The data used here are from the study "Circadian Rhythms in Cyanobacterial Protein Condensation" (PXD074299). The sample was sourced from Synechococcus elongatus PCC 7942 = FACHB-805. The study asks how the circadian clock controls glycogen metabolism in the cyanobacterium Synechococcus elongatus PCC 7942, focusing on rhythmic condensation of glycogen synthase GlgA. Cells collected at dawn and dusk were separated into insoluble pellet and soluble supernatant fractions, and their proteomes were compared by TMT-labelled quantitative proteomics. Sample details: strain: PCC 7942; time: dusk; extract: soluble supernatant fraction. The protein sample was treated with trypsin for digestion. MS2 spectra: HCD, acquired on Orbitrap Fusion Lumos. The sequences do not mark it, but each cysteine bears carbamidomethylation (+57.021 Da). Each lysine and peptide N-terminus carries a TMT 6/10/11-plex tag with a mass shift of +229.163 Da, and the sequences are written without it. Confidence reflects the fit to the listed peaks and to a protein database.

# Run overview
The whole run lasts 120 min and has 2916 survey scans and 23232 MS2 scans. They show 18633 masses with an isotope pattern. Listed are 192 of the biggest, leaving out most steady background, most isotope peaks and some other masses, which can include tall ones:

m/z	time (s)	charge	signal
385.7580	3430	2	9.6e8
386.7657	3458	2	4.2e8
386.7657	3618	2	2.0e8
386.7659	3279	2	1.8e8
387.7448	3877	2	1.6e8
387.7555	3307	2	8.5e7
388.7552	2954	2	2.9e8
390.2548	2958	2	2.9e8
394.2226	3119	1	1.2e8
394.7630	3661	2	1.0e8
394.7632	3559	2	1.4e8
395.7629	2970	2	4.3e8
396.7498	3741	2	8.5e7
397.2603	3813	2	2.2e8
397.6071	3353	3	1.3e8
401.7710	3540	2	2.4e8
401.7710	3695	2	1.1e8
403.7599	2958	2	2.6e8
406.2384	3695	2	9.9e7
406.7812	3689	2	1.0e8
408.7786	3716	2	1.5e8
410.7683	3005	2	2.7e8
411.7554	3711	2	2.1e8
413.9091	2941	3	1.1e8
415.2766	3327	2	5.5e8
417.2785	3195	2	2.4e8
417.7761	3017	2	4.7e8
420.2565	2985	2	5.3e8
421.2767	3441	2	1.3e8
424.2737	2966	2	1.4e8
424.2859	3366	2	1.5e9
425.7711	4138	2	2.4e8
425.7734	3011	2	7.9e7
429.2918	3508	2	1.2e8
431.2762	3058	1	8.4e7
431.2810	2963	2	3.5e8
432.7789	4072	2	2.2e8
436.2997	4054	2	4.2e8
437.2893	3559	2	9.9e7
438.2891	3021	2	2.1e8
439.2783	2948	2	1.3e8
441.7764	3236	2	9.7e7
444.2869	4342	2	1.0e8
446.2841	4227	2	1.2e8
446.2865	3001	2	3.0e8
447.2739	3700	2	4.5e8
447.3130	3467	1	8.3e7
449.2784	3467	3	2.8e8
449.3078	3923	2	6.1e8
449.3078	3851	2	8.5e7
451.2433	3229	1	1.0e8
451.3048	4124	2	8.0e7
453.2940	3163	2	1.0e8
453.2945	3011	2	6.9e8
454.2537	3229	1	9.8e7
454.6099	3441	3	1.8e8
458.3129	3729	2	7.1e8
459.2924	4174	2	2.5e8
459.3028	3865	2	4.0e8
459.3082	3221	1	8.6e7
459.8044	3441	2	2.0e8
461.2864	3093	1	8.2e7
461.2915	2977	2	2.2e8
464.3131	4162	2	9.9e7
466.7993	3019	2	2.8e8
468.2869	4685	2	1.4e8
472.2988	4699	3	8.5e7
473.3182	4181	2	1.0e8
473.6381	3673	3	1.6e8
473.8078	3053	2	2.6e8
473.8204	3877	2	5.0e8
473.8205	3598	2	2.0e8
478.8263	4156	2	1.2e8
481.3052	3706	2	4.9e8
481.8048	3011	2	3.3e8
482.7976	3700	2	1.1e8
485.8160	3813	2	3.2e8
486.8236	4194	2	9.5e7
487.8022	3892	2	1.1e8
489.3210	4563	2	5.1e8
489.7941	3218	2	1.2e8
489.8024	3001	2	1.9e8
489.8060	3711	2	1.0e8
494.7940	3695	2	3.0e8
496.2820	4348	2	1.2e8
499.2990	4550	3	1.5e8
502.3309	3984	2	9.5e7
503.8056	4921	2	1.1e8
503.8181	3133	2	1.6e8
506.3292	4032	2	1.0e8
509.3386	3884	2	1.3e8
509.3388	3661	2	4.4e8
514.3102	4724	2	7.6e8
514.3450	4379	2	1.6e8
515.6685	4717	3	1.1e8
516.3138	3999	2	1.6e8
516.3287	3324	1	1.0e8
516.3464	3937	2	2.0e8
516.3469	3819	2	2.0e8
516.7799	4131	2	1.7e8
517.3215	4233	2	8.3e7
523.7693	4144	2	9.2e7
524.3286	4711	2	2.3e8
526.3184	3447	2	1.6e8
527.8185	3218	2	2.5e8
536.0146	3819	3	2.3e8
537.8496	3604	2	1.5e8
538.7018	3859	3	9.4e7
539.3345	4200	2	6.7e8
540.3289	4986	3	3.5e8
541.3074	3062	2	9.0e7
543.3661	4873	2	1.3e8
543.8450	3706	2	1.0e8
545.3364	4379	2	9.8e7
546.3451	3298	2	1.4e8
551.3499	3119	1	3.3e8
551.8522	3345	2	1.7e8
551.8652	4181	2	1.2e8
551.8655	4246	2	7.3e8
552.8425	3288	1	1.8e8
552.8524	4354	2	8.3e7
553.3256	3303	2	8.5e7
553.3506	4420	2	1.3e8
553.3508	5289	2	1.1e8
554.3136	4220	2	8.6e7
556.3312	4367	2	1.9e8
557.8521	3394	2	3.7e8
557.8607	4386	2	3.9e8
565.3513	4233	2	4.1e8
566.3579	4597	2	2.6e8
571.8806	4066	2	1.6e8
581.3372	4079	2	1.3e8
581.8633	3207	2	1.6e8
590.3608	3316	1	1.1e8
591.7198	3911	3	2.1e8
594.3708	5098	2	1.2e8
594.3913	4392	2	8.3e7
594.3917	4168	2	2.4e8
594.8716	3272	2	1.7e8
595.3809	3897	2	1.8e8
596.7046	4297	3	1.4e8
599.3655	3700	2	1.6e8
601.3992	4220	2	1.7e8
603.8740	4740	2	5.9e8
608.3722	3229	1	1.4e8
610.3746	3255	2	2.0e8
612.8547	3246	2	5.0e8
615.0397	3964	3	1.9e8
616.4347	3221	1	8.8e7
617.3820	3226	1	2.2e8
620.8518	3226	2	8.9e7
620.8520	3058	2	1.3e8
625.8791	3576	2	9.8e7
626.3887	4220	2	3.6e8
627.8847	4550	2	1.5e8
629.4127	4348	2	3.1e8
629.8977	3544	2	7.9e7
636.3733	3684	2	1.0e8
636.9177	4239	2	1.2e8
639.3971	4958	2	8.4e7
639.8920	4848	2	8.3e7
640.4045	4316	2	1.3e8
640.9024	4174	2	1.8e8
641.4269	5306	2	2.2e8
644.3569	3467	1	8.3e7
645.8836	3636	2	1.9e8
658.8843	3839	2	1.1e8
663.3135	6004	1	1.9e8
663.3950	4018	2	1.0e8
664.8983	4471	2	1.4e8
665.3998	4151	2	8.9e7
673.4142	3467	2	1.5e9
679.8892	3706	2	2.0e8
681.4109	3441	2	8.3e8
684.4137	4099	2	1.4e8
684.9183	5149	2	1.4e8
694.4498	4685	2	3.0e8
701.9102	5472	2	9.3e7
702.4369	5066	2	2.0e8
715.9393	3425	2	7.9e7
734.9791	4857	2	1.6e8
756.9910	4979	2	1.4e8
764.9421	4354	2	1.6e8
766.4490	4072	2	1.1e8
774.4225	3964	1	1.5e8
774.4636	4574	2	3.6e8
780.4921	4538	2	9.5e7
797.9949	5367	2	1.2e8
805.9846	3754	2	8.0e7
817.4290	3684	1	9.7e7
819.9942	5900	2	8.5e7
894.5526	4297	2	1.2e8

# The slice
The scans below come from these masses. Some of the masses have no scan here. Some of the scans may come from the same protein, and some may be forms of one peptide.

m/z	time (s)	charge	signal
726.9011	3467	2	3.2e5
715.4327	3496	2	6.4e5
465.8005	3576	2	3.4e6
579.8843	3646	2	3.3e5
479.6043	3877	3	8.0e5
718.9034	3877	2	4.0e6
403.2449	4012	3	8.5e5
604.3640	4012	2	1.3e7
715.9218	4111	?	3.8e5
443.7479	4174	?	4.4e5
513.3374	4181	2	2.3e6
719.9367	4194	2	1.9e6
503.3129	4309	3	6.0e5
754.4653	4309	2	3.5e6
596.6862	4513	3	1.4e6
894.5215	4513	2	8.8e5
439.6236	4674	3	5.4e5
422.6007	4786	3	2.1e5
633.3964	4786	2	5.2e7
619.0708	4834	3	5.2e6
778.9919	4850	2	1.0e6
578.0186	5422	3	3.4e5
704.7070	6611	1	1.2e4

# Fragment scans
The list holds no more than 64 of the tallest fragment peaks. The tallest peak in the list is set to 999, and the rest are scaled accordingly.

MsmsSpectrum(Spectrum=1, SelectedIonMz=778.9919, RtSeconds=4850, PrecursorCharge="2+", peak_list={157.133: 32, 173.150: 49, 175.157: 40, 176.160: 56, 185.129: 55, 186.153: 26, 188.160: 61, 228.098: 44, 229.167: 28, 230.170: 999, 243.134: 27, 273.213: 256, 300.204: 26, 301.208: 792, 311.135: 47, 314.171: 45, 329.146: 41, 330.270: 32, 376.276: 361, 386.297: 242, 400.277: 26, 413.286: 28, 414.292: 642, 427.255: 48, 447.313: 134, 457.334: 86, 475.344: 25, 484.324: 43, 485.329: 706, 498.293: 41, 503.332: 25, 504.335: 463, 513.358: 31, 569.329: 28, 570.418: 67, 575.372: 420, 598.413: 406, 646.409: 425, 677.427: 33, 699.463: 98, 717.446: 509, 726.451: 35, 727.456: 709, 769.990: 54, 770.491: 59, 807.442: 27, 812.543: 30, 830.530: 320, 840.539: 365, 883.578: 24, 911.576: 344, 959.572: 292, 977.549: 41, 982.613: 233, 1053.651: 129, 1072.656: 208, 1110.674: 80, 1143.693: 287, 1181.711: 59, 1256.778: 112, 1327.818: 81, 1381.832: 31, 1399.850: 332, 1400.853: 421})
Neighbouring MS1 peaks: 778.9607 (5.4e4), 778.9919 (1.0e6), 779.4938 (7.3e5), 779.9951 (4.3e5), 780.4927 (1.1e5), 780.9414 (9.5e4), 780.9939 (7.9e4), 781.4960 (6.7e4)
Proposed peptide: AIALELAAAGAK
Reliability: confident, 99%
Next best: none found
Protein: 3-oxoacyl-[acyl-carrier-protein] reductase (Synpcc7942_0684, Q31QF3)
Explained peaks: 376.276 y1+; 447.313 y2+; 504.335 y3+; 575.372 y4+; 646.409 y5+; 717.446 y6+; 830.530 y7+; 959.572 y8+; 1072.656 y9+; 1143.693 y10+; 1256.778 y11+; 301.208 b1+; 414.292 b2+; 485.329 b3+; 598.413 b4+; 727.456 b5+; 840.539 b6+; 911.576 b7+; 982.613 b8+; 1053.651 b9+; 1110.674 b10+; 1181.711 b11+; 273.213 a1+; 386.297 a2+; 457.334 a3+; 570.418 a4+; 699.463 a5+; 812.543 a6+; 883.578 a7+; 769.990 precursor-H2O++; 157.133 int. IA-CO; 185.129 int. IA; 243.134 int. LE; 314.171 int. ALE; 427.255 int. IALE; 230.170 intact tag; 770.491 precursor-H2O++ M+1

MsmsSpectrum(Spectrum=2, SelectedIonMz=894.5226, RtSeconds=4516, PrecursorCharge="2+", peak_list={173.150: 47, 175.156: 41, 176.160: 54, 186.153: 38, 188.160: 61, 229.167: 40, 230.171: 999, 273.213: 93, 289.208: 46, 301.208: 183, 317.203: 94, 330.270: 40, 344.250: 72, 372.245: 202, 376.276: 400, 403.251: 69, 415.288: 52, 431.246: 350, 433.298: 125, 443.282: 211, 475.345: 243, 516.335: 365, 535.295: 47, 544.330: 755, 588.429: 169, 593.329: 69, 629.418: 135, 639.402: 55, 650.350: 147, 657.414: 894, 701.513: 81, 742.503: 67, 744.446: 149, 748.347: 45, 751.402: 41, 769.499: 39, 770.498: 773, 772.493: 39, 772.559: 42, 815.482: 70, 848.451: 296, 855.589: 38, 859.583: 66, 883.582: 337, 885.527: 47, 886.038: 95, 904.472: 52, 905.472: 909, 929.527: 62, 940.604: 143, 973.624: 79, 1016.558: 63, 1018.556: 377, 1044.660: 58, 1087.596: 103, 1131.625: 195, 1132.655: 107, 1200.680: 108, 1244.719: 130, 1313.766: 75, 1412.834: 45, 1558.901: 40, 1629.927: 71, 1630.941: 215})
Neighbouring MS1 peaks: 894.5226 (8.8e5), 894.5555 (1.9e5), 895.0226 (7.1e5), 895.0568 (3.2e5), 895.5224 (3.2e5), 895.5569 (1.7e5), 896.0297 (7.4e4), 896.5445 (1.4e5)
Proposed peptide: SNILLIGPTGCGK
Reliability: confident, 99%
Next best: none found
Protein: ATP-dependent Clp protease ATP-binding subunit ClpX (clpX, O34126)
Explained peaks: 376.276 y1+; 433.298 y2+; 593.329 y3+; 650.350 y4+; 751.402 y5+; 848.451 y6+; 905.472 y7+; 1018.556 y8+; 1244.719 y10+; 317.203 b1+; 431.246 b2+; 544.330 b3+; 657.414 b4+; 770.498 b5+; 883.582 b6+; 940.604 b7+; 415.288 y2-H2O+; 639.402 b4-H2O+; 289.208 a1+; 403.251 a2+; 516.335 a3+; 629.418 a4+; 742.503 a5+; 855.589 a6+; 885.527 precursor-H2O++; 230.171 intact tag; 886.038 precursor-H2O++ M+1
Likely also present: AAATISANSALIVK, charge 2, m/z 894.55; its peaks: 372.245 b2+; 443.282 b3+; 475.345 y2+; 588.429 y3+; 701.513 y4+; 744.446 b6+; 772.559 y5+; 815.482 b7+; 859.583 y6+; 929.527 b8+; 973.624 y7+; 1016.558 b9+; 1044.660 y8+; 1087.596 b10+; 1200.680 b11+; 1313.766 b12+; 1412.834 b13+

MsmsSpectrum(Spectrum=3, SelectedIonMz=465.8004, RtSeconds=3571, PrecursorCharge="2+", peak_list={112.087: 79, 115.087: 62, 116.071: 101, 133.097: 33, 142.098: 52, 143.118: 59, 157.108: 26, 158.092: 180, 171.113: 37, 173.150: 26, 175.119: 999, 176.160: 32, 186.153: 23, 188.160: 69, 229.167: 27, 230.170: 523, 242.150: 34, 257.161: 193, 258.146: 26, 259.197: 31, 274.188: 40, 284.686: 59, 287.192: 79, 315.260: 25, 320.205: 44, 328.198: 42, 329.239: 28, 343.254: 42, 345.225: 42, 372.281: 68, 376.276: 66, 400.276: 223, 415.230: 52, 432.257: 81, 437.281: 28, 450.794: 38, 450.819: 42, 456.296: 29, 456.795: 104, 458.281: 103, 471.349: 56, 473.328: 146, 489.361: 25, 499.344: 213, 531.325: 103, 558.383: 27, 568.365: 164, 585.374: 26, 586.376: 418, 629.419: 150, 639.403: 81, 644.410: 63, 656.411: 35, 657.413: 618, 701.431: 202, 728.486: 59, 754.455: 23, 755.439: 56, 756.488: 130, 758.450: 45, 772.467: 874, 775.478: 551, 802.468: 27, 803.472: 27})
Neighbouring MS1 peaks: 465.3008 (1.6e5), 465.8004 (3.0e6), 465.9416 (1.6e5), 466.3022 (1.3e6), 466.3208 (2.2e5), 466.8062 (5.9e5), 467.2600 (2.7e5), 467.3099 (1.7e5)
Proposed peptide: GLVSAVR
Reliability: confident, 99%
Next best: none found
Protein: Undecaprenyl-diphosphatase (uppP, Q31LS2)
Explained peaks: 175.119 y1+; 274.188 y2+; 345.225 y3+; 432.257 y4+; 531.325 y5+; 644.410 y6+; 287.192 b1+; 400.276 b2+; 499.344 b3+; 586.376 b4+; 657.413 b5+; 756.488 b6+; 157.108 y1-H2O+; 158.092 y1-NH3+; 257.161 y2-NH3+; 328.198 y3-NH3+; 415.230 y4-NH3+; 568.365 b4-H2O+; 639.403 b5-H2O+; 259.197 a1+; 372.281 a2+; 471.349 a3+; 558.383 a4+; 629.419 a5+; 728.486 a6+; 456.795 precursor-H2O++; 143.118 int. AV-CO; 171.113 int. AV; 258.146 int. VSA; 112.087 imm R-NH3; 230.170 intact tag

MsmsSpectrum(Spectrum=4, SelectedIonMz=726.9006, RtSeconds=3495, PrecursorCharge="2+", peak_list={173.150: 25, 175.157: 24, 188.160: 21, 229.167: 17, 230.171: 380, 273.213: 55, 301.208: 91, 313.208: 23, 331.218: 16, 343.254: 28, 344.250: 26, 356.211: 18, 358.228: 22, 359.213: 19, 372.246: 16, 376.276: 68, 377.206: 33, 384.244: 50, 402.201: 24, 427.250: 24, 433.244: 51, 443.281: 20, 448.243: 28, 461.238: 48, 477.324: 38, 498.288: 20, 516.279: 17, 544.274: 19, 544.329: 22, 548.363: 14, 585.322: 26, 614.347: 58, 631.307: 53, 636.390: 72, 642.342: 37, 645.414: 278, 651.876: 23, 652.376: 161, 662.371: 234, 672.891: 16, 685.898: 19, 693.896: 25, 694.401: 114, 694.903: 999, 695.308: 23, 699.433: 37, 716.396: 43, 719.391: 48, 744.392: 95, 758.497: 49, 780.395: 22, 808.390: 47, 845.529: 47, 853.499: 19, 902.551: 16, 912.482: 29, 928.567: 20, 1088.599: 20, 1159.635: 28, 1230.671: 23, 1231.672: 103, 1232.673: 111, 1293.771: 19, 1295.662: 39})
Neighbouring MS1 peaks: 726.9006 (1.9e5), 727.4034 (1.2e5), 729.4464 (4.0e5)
Proposed peptide: ACM(+15.99)SLPATK
Reliability: confident, 99%
Next best: none found
Protein: Chorismate synthase (aroC, Q31RS5)
Explained peaks: 376.276 y1+; 477.324 y2+; 548.363 y3+; 645.414 y4+; 758.497 y5+; 845.529 y6+; 301.208 b1+; 461.238 b2+; 695.308 b4+; 808.390 b5+; 928.567 y7-CH4SO+; 1088.599 y8-CH4SO+; 544.274 b3-CH4SO+; 631.307 b4-CH4SO+; 744.392 b5-CH4SO+; 912.482 b7-CH4SO+; 273.213 a1+; 433.244 a2+; 780.395 a5+; 694.903 precursor-CH4SO++; 230.171 intact tag

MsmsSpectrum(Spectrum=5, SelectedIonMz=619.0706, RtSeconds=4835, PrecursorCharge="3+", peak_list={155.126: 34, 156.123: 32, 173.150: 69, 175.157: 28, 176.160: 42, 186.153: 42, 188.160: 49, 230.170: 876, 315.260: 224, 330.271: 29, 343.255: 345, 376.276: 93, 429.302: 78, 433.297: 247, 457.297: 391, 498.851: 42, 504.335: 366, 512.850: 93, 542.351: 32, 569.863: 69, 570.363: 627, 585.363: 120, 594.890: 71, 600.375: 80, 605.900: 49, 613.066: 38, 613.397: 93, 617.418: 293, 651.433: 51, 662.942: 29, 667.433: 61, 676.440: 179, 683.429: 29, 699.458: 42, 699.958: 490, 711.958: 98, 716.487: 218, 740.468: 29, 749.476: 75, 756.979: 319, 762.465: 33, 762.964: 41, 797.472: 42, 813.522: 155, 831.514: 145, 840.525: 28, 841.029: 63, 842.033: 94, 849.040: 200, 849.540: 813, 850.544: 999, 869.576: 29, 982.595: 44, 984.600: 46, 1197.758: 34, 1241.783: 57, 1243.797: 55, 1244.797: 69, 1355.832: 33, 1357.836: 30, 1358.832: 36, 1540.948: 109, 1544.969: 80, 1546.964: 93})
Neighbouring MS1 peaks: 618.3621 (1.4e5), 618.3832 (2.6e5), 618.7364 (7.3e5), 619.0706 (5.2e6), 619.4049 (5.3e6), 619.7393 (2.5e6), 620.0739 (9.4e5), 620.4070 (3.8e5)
Proposed peptide: LNPLKDVLAGK
Reliability: confident, 99%
Next best: none found
Protein: Amidophosphoribosyltransferase (purF, Q55038)
Explained peaks: 376.276 y1+; 433.297 y2+; 504.335 y3+; 617.418 y4+; 716.487 y5+; 831.514 y6+; 594.890 y7++; 651.433 y8++; 699.958 y9++; 756.979 y10++; 343.255 b1+; 457.297 b2+; 667.433 b4+; 512.850 b5++; 570.363 b6++; 676.440 b8++; 711.958 b9++; 740.468 b10++; 699.458 y5-NH3+; 315.260 a1+; 429.302 a2+; 613.066 precursor-H2O+++; 613.397 precursor-NH3+++; 683.429 int. PLKD; 230.170 intact tag

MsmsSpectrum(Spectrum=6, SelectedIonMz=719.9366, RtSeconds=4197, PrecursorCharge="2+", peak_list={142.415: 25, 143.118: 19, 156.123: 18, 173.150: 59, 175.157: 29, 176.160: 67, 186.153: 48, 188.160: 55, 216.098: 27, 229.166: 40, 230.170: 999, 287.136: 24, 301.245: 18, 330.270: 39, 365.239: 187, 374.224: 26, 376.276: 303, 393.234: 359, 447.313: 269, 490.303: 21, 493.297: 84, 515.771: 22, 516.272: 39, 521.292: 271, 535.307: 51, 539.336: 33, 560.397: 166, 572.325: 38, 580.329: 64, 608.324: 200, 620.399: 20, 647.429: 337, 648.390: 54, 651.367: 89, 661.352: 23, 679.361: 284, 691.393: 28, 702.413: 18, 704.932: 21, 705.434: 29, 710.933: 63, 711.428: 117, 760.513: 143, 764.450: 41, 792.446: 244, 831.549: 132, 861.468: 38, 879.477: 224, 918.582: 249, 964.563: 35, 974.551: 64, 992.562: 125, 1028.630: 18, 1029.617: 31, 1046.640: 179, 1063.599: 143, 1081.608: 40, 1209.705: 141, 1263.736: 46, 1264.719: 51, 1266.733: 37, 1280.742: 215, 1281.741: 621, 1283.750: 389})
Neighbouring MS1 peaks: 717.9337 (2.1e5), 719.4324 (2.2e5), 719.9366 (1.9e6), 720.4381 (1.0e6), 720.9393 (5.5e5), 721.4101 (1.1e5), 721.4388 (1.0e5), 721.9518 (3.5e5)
Proposed peptide: YQSALSLAK
Reliability: confident, 99%
Next best: none found
Protein: Diguanylate cyclase with GAF sensor (Synpcc7942_2096, Q31LE3)
Explained peaks: 376.276 y1+; 447.313 y2+; 560.397 y3+; 647.429 y4+; 760.513 y5+; 831.549 y6+; 918.582 y7+; 1046.640 y8+; 393.234 b1+; 521.292 b2+; 608.324 b3+; 679.361 b4+; 792.446 b5+; 879.477 b6+; 992.562 b7+; 1063.599 b8+; 1028.630 y8-H2O+; 1029.617 y8-NH3+; 661.352 b4-H2O+; 861.468 b6-H2O+; 974.551 b7-H2O+; 365.239 a1+; 493.297 a2+; 580.329 a3+; 651.367 a4+; 764.450 a5+; 964.563 a7+; 710.933 precursor-H2O++; 711.428 precursor-NH3++; 216.098 int. QS; 287.136 int. QSA; 230.170 intact tag

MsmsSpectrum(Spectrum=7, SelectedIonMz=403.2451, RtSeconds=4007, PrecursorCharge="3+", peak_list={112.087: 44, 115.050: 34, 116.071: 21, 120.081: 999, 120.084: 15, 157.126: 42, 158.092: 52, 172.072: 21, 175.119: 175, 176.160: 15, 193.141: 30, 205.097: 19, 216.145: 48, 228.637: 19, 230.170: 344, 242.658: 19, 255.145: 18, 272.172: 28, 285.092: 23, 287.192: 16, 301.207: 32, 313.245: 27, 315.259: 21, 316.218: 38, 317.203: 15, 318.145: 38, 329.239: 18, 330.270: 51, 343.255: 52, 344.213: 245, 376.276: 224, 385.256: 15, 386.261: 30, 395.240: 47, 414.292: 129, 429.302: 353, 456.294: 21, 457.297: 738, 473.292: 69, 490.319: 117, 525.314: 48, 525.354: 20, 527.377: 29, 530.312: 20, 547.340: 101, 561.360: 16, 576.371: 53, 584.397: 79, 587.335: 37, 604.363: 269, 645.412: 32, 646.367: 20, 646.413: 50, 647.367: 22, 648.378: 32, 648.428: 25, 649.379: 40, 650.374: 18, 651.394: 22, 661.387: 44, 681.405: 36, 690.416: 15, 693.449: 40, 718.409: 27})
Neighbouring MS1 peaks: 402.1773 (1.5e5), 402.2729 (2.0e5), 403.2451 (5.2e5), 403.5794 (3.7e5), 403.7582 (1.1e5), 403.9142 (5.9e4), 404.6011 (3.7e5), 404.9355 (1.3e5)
Proposed peptide: GGLFGGNK
Reliability: confident, 99%
Next best: none found
Protein: Uncharacterized protein (Synpcc7942_1139, Q31P50)
Explained peaks: 376.276 y1+; 490.319 y2+; 547.340 y3+; 287.192 b1+; 344.213 b2+; 457.297 b3+; 604.363 b4+; 661.387 b5+; 718.409 b6+; 473.292 y2-NH3+; 530.312 y3-NH3+; 587.335 y4-NH3+; 316.218 a2+; 429.302 a3+; 576.371 a4+; 690.416 a6+; 115.050 int. GG; 172.072 int. GN; 205.097 int. FG; 120.081 imm F; 230.170 intact tag

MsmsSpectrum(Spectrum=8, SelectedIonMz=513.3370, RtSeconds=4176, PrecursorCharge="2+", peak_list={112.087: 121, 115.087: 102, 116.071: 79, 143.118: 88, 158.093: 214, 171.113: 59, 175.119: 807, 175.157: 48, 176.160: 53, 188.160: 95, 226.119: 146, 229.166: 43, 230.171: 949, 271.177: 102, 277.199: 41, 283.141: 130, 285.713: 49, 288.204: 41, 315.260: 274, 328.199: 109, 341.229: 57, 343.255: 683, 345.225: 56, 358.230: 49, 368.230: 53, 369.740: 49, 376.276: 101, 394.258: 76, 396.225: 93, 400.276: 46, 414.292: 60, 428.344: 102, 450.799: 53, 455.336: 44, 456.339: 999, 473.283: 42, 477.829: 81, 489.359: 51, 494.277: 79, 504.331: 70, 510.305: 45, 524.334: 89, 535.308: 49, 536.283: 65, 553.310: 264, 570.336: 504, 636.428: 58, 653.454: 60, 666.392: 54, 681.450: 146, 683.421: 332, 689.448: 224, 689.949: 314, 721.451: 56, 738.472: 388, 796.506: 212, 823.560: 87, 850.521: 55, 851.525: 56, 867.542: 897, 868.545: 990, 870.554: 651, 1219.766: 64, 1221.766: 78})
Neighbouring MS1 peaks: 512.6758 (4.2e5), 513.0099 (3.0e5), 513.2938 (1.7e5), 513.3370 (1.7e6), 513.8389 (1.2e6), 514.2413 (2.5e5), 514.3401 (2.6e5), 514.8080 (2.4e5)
Proposed peptide: LLPQGLR
Reliability: confident, 99%
Next best: none found
Protein: Resolvase, RNase H-like fold (Synpcc7942_0129, Q31S08)
Explained peaks: 175.119 y1+; 288.204 y2+; 345.225 y3+; 473.283 y4+; 570.336 y5+; 683.421 y6+; 343.255 b1+; 456.339 b2+; 681.450 b4+; 738.472 b5+; 158.093 y1-NH3+; 271.177 y2-NH3+; 328.199 y3-NH3+; 553.310 y5-NH3+; 666.392 y6-NH3+; 721.451 b5-NH3+; 315.260 a1+; 428.344 a2+; 653.454 a4+; 504.331 precursor-H2O++; 143.118 int. GL-CO; 171.113 int. GL; 226.119 int. PQ; 283.141 int. PQG; 396.225 int. LPQG; 112.087 imm R-NH3; 230.171 intact tag

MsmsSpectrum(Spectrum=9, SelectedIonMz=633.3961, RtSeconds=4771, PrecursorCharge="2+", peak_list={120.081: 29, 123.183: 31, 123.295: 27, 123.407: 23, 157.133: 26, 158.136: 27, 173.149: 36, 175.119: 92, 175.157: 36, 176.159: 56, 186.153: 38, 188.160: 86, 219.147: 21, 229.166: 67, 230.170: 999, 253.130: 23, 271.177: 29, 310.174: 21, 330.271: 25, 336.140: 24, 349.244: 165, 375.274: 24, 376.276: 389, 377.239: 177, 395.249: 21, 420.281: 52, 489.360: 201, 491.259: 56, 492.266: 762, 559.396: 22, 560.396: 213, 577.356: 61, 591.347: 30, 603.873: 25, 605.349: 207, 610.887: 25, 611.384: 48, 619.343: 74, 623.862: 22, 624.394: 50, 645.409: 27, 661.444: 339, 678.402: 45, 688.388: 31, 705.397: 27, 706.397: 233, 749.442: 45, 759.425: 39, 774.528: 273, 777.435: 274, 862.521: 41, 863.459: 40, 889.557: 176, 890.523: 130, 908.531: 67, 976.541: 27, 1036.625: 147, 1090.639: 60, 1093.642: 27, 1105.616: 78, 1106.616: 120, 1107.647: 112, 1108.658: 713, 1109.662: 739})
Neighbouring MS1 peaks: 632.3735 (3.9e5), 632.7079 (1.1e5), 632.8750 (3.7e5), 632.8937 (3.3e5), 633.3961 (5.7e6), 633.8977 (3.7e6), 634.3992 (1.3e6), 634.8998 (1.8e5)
Proposed peptide: FDITALK
Reliability: confident, 99%
Next best: none found
Protein: 3'-5' exonuclease (Synpcc7942_0678, Q31QF9)
Explained peaks: 376.276 y1+; 489.360 y2+; 560.396 y3+; 661.444 y4+; 774.528 y5+; 889.557 y6+; 377.239 b1+; 492.266 b2+; 605.349 b3+; 706.397 b4+; 777.435 b5+; 890.523 b6+; 688.388 b4-H2O+; 759.425 b5-H2O+; 349.244 a1+; 577.356 a3+; 678.402 a4+; 749.442 a5+; 862.521 a6+; 624.394 precursor-H2O++; 120.081 imm F; 230.170 intact tag

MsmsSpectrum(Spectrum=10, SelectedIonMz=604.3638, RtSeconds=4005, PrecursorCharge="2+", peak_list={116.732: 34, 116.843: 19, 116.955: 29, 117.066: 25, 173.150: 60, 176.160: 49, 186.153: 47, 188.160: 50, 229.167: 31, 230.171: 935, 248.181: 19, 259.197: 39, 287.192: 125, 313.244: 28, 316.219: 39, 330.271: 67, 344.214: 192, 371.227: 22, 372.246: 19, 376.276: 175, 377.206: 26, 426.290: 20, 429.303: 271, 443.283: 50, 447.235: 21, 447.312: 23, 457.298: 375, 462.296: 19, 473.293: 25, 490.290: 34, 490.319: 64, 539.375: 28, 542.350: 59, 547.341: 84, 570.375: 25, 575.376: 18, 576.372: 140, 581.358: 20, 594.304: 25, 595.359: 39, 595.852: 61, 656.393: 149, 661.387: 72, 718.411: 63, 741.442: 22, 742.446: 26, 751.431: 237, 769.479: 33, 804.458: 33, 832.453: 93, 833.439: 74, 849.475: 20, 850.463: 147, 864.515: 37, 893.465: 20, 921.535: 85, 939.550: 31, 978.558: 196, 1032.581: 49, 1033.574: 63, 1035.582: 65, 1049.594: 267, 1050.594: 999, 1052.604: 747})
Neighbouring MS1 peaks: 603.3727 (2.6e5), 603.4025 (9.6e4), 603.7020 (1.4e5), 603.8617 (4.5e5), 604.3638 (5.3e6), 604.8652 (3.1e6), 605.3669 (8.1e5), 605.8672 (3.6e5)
Same neutral mass as scan 7, at another charge and at about the same time. Recurring here: that scan's b1+, b2+, b3+, b5+, b6+, y1+, y2+ and y3+.
Proposed peptide: GGLFGGNK
Reliability: confident, 99%
Next best: none found
Protein: Uncharacterized protein (Synpcc7942_1139, Q31P50)
Explained peaks: 376.276 y1+; 490.319 y2+; 547.341 y3+; 751.431 y5+; 864.515 y6+; 921.535 y7+; 287.192 b1+; 344.214 b2+; 457.298 b3+; 661.387 b5+; 718.411 b6+; 832.453 b7+; 473.293 y2-NH3+; 259.197 a1+; 316.219 a2+; 429.303 a3+; 804.458 a7+; 595.359 precursor-H2O++; 595.852 precursor-NH3++; 230.171 intact tag

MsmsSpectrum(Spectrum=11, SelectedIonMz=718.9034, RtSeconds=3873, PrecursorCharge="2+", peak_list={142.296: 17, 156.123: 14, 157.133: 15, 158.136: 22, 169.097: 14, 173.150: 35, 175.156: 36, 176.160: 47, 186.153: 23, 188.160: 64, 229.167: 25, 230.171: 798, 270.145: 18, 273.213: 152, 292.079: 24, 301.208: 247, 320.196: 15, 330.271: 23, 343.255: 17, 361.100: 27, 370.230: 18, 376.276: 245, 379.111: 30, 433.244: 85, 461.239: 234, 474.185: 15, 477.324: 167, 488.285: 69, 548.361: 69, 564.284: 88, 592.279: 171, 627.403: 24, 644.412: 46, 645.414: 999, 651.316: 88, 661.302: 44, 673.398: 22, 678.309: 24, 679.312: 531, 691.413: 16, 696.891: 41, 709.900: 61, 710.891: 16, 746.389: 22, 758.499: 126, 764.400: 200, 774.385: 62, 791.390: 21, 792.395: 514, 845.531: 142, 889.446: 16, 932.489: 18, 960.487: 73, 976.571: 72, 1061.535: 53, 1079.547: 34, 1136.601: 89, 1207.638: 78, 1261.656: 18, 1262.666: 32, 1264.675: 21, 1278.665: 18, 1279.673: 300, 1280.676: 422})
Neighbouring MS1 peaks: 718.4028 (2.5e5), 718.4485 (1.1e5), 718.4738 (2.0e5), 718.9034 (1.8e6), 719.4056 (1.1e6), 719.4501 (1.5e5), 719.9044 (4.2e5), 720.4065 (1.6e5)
Compared with scan 4, the neutral mass is about 15.99 Da lighter. Recurring here: that scan's b1+, b2+, y1+, y2+, y3+, y4+, y5+ and y6+. Shifted by that mass: that scan's b4+ to 679.312, b5+ to 792.395.
Proposed peptide: ACMSLPATK
Reliability: confident, 99%
Next best: none found
Protein: Chorismate synthase (aroC, Q31RS5)
Explained peaks: 376.276 y1+; 477.324 y2+; 548.361 y3+; 645.414 y4+; 758.499 y5+; 845.531 y6+; 976.571 y7+; 1136.601 y8+; 301.208 b1+; 461.239 b2+; 592.279 b3+; 679.312 b4+; 792.395 b5+; 889.446 b6+; 960.487 b7+; 1061.535 b8+; 627.403 y4-H2O+; 661.302 b4-H2O+; 774.385 b5-H2O+; 273.213 a1+; 433.244 a2+; 564.284 a3+; 651.316 a4+; 764.400 a5+; 932.489 a7+; 709.900 precursor-H2O++; 169.097 int. PA; 270.145 int. PAT; 292.079 int. CM; 361.100 int. CMS-H2O; 379.111 int. CMS; 230.171 intact tag

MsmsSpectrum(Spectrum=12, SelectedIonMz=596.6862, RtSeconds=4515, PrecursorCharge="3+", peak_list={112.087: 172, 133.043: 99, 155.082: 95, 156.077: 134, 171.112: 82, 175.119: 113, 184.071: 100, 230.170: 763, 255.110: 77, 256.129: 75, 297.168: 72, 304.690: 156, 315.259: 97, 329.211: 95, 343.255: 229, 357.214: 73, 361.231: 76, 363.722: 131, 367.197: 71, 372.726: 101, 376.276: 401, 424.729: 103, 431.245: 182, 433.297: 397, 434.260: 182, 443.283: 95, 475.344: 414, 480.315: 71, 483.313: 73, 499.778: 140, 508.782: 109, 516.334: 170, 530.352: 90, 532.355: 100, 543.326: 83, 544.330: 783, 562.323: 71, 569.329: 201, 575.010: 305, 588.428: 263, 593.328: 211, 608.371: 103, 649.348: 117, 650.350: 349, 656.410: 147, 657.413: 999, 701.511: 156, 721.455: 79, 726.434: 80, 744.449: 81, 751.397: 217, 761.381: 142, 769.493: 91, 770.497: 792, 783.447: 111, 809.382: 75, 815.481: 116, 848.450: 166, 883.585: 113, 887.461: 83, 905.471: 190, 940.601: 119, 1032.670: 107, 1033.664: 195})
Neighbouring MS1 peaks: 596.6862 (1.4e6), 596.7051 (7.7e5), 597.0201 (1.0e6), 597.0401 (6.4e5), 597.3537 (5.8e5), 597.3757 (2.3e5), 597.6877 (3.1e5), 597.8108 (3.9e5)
Same neutral mass as scan 2, in a different charge state and at about the same time. Shared peaks include that scan's b7+, y1+, y2+, y3+, y4+, y5+, y6+ and y7+.
Proposed peptide: SNILLIGPTGCGK
Reliability: confident, 99%
Next best: none found
Protein: ATP-dependent Clp protease ATP-binding subunit ClpX (clpX, O34126)
Explained peaks: 376.276 y1+; 433.297 y2+; 593.328 y3+; 297.168 y3++; 650.350 y4+; 751.397 y5+; 848.450 y6+; 424.729 y6++; 905.471 y7+; 431.245 b2+; 544.330 b3+; 657.413 b4+; 770.497 b5+; 883.585 b6+; 940.601 b7+; 367.197 y5-H2O++; 887.461 y7-H2O+; 516.334 a3+; 155.082 int. GP; 171.112 int. IG; 256.129 int. GPT; 133.043 imm C(cam); 230.170 intact tag
Likely also present: AAATISANSALIVK, charge 3, m/z 596.70; its peaks: 443.283 b3+; 475.344 y2+; 588.428 y3+; 701.511 y4+; 744.449 b6+; 815.481 b7+

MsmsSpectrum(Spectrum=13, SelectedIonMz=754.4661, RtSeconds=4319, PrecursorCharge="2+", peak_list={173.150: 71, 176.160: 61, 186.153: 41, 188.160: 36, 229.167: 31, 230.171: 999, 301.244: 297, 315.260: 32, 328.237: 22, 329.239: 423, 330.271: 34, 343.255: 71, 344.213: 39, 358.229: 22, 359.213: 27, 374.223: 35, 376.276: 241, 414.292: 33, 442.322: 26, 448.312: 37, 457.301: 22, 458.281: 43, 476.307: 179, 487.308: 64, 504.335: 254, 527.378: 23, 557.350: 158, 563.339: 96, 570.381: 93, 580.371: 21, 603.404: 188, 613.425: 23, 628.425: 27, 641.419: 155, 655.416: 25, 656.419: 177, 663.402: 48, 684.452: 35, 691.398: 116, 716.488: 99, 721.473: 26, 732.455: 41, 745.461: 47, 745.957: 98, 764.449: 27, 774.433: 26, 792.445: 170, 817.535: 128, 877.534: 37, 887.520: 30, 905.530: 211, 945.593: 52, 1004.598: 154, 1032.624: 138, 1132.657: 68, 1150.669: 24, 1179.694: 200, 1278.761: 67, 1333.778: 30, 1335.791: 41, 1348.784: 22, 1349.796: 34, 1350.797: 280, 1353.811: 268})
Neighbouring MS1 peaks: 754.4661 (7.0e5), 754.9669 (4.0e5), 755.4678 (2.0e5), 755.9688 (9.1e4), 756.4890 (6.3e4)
Proposed peptide: VFSQTLVQK
Reliability: confident, 99%
Next best: none found
Protein: Twitching motility protein (Synpcc7942_2070, Q31LG9)
Explained peaks: 376.276 y1+; 504.335 y2+; 603.404 y3+; 716.488 y4+; 817.535 y5+; 945.593 y6+; 1032.624 y7+; 1179.694 y8+; 329.239 b1+; 476.307 b2+; 563.339 b3+; 691.398 b4+; 792.445 b5+; 905.530 b6+; 1004.598 b7+; 1132.657 b8+; 487.308 y2-NH3+; 774.433 b5-H2O+; 887.520 b6-H2O+; 301.244 a1+; 448.312 a2+; 663.402 a4+; 764.449 a5+; 877.534 a6+; 745.461 precursor-H2O++; 745.957 precursor-NH3++; 230.171 intact tag

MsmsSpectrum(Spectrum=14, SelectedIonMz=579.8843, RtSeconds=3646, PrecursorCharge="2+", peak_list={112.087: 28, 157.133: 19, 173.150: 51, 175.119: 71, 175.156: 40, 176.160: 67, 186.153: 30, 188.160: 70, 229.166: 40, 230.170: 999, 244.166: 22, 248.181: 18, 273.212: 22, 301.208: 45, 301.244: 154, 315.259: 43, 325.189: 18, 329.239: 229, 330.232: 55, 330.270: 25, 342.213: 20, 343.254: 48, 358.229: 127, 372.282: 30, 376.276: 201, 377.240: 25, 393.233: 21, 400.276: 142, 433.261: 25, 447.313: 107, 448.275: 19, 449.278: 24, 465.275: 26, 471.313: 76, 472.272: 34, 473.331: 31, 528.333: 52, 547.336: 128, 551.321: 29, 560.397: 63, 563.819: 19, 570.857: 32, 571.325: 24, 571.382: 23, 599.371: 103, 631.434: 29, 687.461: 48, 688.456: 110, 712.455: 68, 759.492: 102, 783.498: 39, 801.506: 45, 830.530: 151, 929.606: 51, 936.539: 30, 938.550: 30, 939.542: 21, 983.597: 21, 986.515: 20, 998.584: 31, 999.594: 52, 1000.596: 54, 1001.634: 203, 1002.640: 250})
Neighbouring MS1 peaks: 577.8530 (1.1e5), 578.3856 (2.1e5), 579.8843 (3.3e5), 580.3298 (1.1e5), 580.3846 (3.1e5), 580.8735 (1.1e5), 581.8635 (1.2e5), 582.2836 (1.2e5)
Proposed peptide: VAAGAIAK
Reliability: confident, 99%
Next best: none found
Protein: Chorismate synthase (aroC, Q31RS5)
Explained peaks: 376.276 y1+; 447.313 y2+; 560.397 y3+; 631.434 y4+; 688.456 y5+; 759.492 y6+; 830.530 y7+; 329.239 b1+; 400.276 b2+; 471.313 b3+; 528.333 b4+; 599.371 b5+; 712.455 b6+; 783.498 b7+; 301.244 a1+; 372.282 a2+; 571.382 a5+; 230.170 intact tag

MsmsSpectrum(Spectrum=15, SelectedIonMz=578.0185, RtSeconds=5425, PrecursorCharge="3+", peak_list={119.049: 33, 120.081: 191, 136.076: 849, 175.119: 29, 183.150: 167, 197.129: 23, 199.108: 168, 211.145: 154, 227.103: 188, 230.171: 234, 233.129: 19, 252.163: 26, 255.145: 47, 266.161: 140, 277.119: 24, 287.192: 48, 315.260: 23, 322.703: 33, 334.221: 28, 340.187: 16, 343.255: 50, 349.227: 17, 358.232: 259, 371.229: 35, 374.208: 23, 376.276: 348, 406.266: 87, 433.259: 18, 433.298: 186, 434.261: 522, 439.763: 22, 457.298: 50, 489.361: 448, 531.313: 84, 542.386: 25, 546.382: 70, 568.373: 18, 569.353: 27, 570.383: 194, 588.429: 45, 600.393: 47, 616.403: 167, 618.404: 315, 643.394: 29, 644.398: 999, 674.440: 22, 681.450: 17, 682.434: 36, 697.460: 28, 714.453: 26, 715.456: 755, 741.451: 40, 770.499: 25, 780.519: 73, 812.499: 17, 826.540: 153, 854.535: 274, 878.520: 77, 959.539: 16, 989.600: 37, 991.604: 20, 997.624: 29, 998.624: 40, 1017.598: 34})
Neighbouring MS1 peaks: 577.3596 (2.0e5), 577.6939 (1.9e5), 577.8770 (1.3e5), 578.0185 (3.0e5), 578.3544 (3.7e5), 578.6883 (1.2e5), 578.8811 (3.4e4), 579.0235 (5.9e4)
Proposed peptide: GFPLPLYPELK
Reliability: confident, 99%
Next best: none found
Protein: SqdX (sqdX, Q9R6U1)
Explained peaks: 376.276 y1+; 489.361 y2+; 618.404 y3+; 715.456 y4+; 358.232 y4++; 878.520 y5+; 439.763 y5++; 991.604 y6+; 287.192 b1+; 434.261 b2+; 531.313 b3+; 644.398 b4+; 741.451 b5+; 854.535 b6+; 1017.598 b7+; 600.393 y3-H2O+; 349.227 y4-H2O++; 406.266 a2+; 616.403 a4+; 826.540 a6+; 989.600 a7+; 183.150 int. PL-CO; 199.108 int. PE-CO; 211.145 int. PL; 227.103 int. PE; 340.187 int. PEL; 374.208 int. PLY; 120.081 imm F; 136.076 imm Y; 230.171 intact tag
Likely also present: AVGLPLFEQIGK, charge 3, m/z 577.36; its peaks: 433.298 y2+; 457.298 b3+; 546.382 y3+; 570.383 b4+; 674.440 y4+; 780.519 b6+

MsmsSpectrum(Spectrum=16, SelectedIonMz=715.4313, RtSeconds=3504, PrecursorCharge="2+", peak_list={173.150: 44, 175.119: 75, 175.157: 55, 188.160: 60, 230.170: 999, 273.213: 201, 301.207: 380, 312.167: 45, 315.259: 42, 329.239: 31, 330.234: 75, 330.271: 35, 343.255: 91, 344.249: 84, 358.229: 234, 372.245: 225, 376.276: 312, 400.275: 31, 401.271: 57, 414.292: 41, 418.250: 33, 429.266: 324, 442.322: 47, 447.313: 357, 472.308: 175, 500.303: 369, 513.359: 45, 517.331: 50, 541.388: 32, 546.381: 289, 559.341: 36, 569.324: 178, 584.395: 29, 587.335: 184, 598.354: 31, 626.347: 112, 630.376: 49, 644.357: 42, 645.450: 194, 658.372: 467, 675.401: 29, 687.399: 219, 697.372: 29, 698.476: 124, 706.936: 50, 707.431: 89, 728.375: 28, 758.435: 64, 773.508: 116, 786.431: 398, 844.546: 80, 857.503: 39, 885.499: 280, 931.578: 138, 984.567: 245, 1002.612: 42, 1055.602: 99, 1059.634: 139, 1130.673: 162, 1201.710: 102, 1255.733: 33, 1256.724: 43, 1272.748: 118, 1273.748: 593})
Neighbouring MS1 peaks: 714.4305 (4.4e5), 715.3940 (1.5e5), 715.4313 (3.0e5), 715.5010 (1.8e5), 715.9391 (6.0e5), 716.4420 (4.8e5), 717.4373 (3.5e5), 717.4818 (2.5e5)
Proposed peptide: not identified
Some peaks fit a peptide that may have been co-isolated: AAGASAQVVAK, charge 2, m/z 715.94; its peaks: 372.245 b2+; 376.276 y1+; 429.266 b3+; 447.313 y2+; 500.303 b4+; 546.381 y3+; 587.335 b5+; 645.450 y4+; 658.372 b6+; 773.508 y5+; 786.431 b7+; 844.546 y6+; 885.499 b8+; 931.578 y7+; 984.567 b9+; 1002.612 y8+; 1055.602 b10+; 1059.634 y9+; 1130.673 y10+

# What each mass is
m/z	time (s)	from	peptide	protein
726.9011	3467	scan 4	ACM(+15.99)SLPATK	aroC
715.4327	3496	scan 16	no label	-
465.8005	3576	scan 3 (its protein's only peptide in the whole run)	GLVSAVR	uppP (rests on one peptide)
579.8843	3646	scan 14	VAAGAIAK	aroC
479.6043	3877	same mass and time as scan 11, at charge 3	ACMSLPATK	aroC
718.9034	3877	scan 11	ACMSLPATK	aroC
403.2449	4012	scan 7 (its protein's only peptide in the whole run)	GGLFGGNK	Uncharacterized protein (Q31P50) (rests on one peptide)
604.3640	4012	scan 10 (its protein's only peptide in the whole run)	GGLFGGNK	Uncharacterized protein (Q31P50) (rests on one peptide)
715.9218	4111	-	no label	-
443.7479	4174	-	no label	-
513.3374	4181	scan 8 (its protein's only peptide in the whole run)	LLPQGLR	Resolvase, RNase H-like fold (Q31S08) (rests on one peptide)
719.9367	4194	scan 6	YQSALSLAK	Diguanylate cyclase with GAF sensor (Q31LE3)
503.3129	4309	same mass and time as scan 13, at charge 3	VFSQTLVQK	Twitching motility protein (Q31LG9)
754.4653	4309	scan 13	VFSQTLVQK	Twitching motility protein (Q31LG9)
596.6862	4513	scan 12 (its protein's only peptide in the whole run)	SNILLIGPTGCGK	clpX (rests on one peptide)
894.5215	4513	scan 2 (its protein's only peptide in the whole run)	SNILLIGPTGCGK	clpX (rests on one peptide)
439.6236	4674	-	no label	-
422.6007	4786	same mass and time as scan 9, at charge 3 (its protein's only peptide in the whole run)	FDITALK	3'-5' exonuclease (Q31QF9) (rests on one peptide)
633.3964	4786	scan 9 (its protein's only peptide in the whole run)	FDITALK	3'-5' exonuclease (Q31QF9) (rests on one peptide)
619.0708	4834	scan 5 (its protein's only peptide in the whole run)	LNPLKDVLAGK	purF (rests on one peptide)
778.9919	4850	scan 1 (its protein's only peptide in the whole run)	AIALELAAAGAK	3-oxoacyl-[acyl-carrier-protein] reductase (Q31QF3) (rests on one peptide)
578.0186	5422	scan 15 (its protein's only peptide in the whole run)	GFPLPLYPELK	sqdX (rests on one peptide)
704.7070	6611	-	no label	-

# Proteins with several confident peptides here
- Scans 4, 11 and 14: 2 peptides of Chorismate synthase (aroC, Q31RS5). These scans cover residues 134-141 and 236-244 of its 362 residues.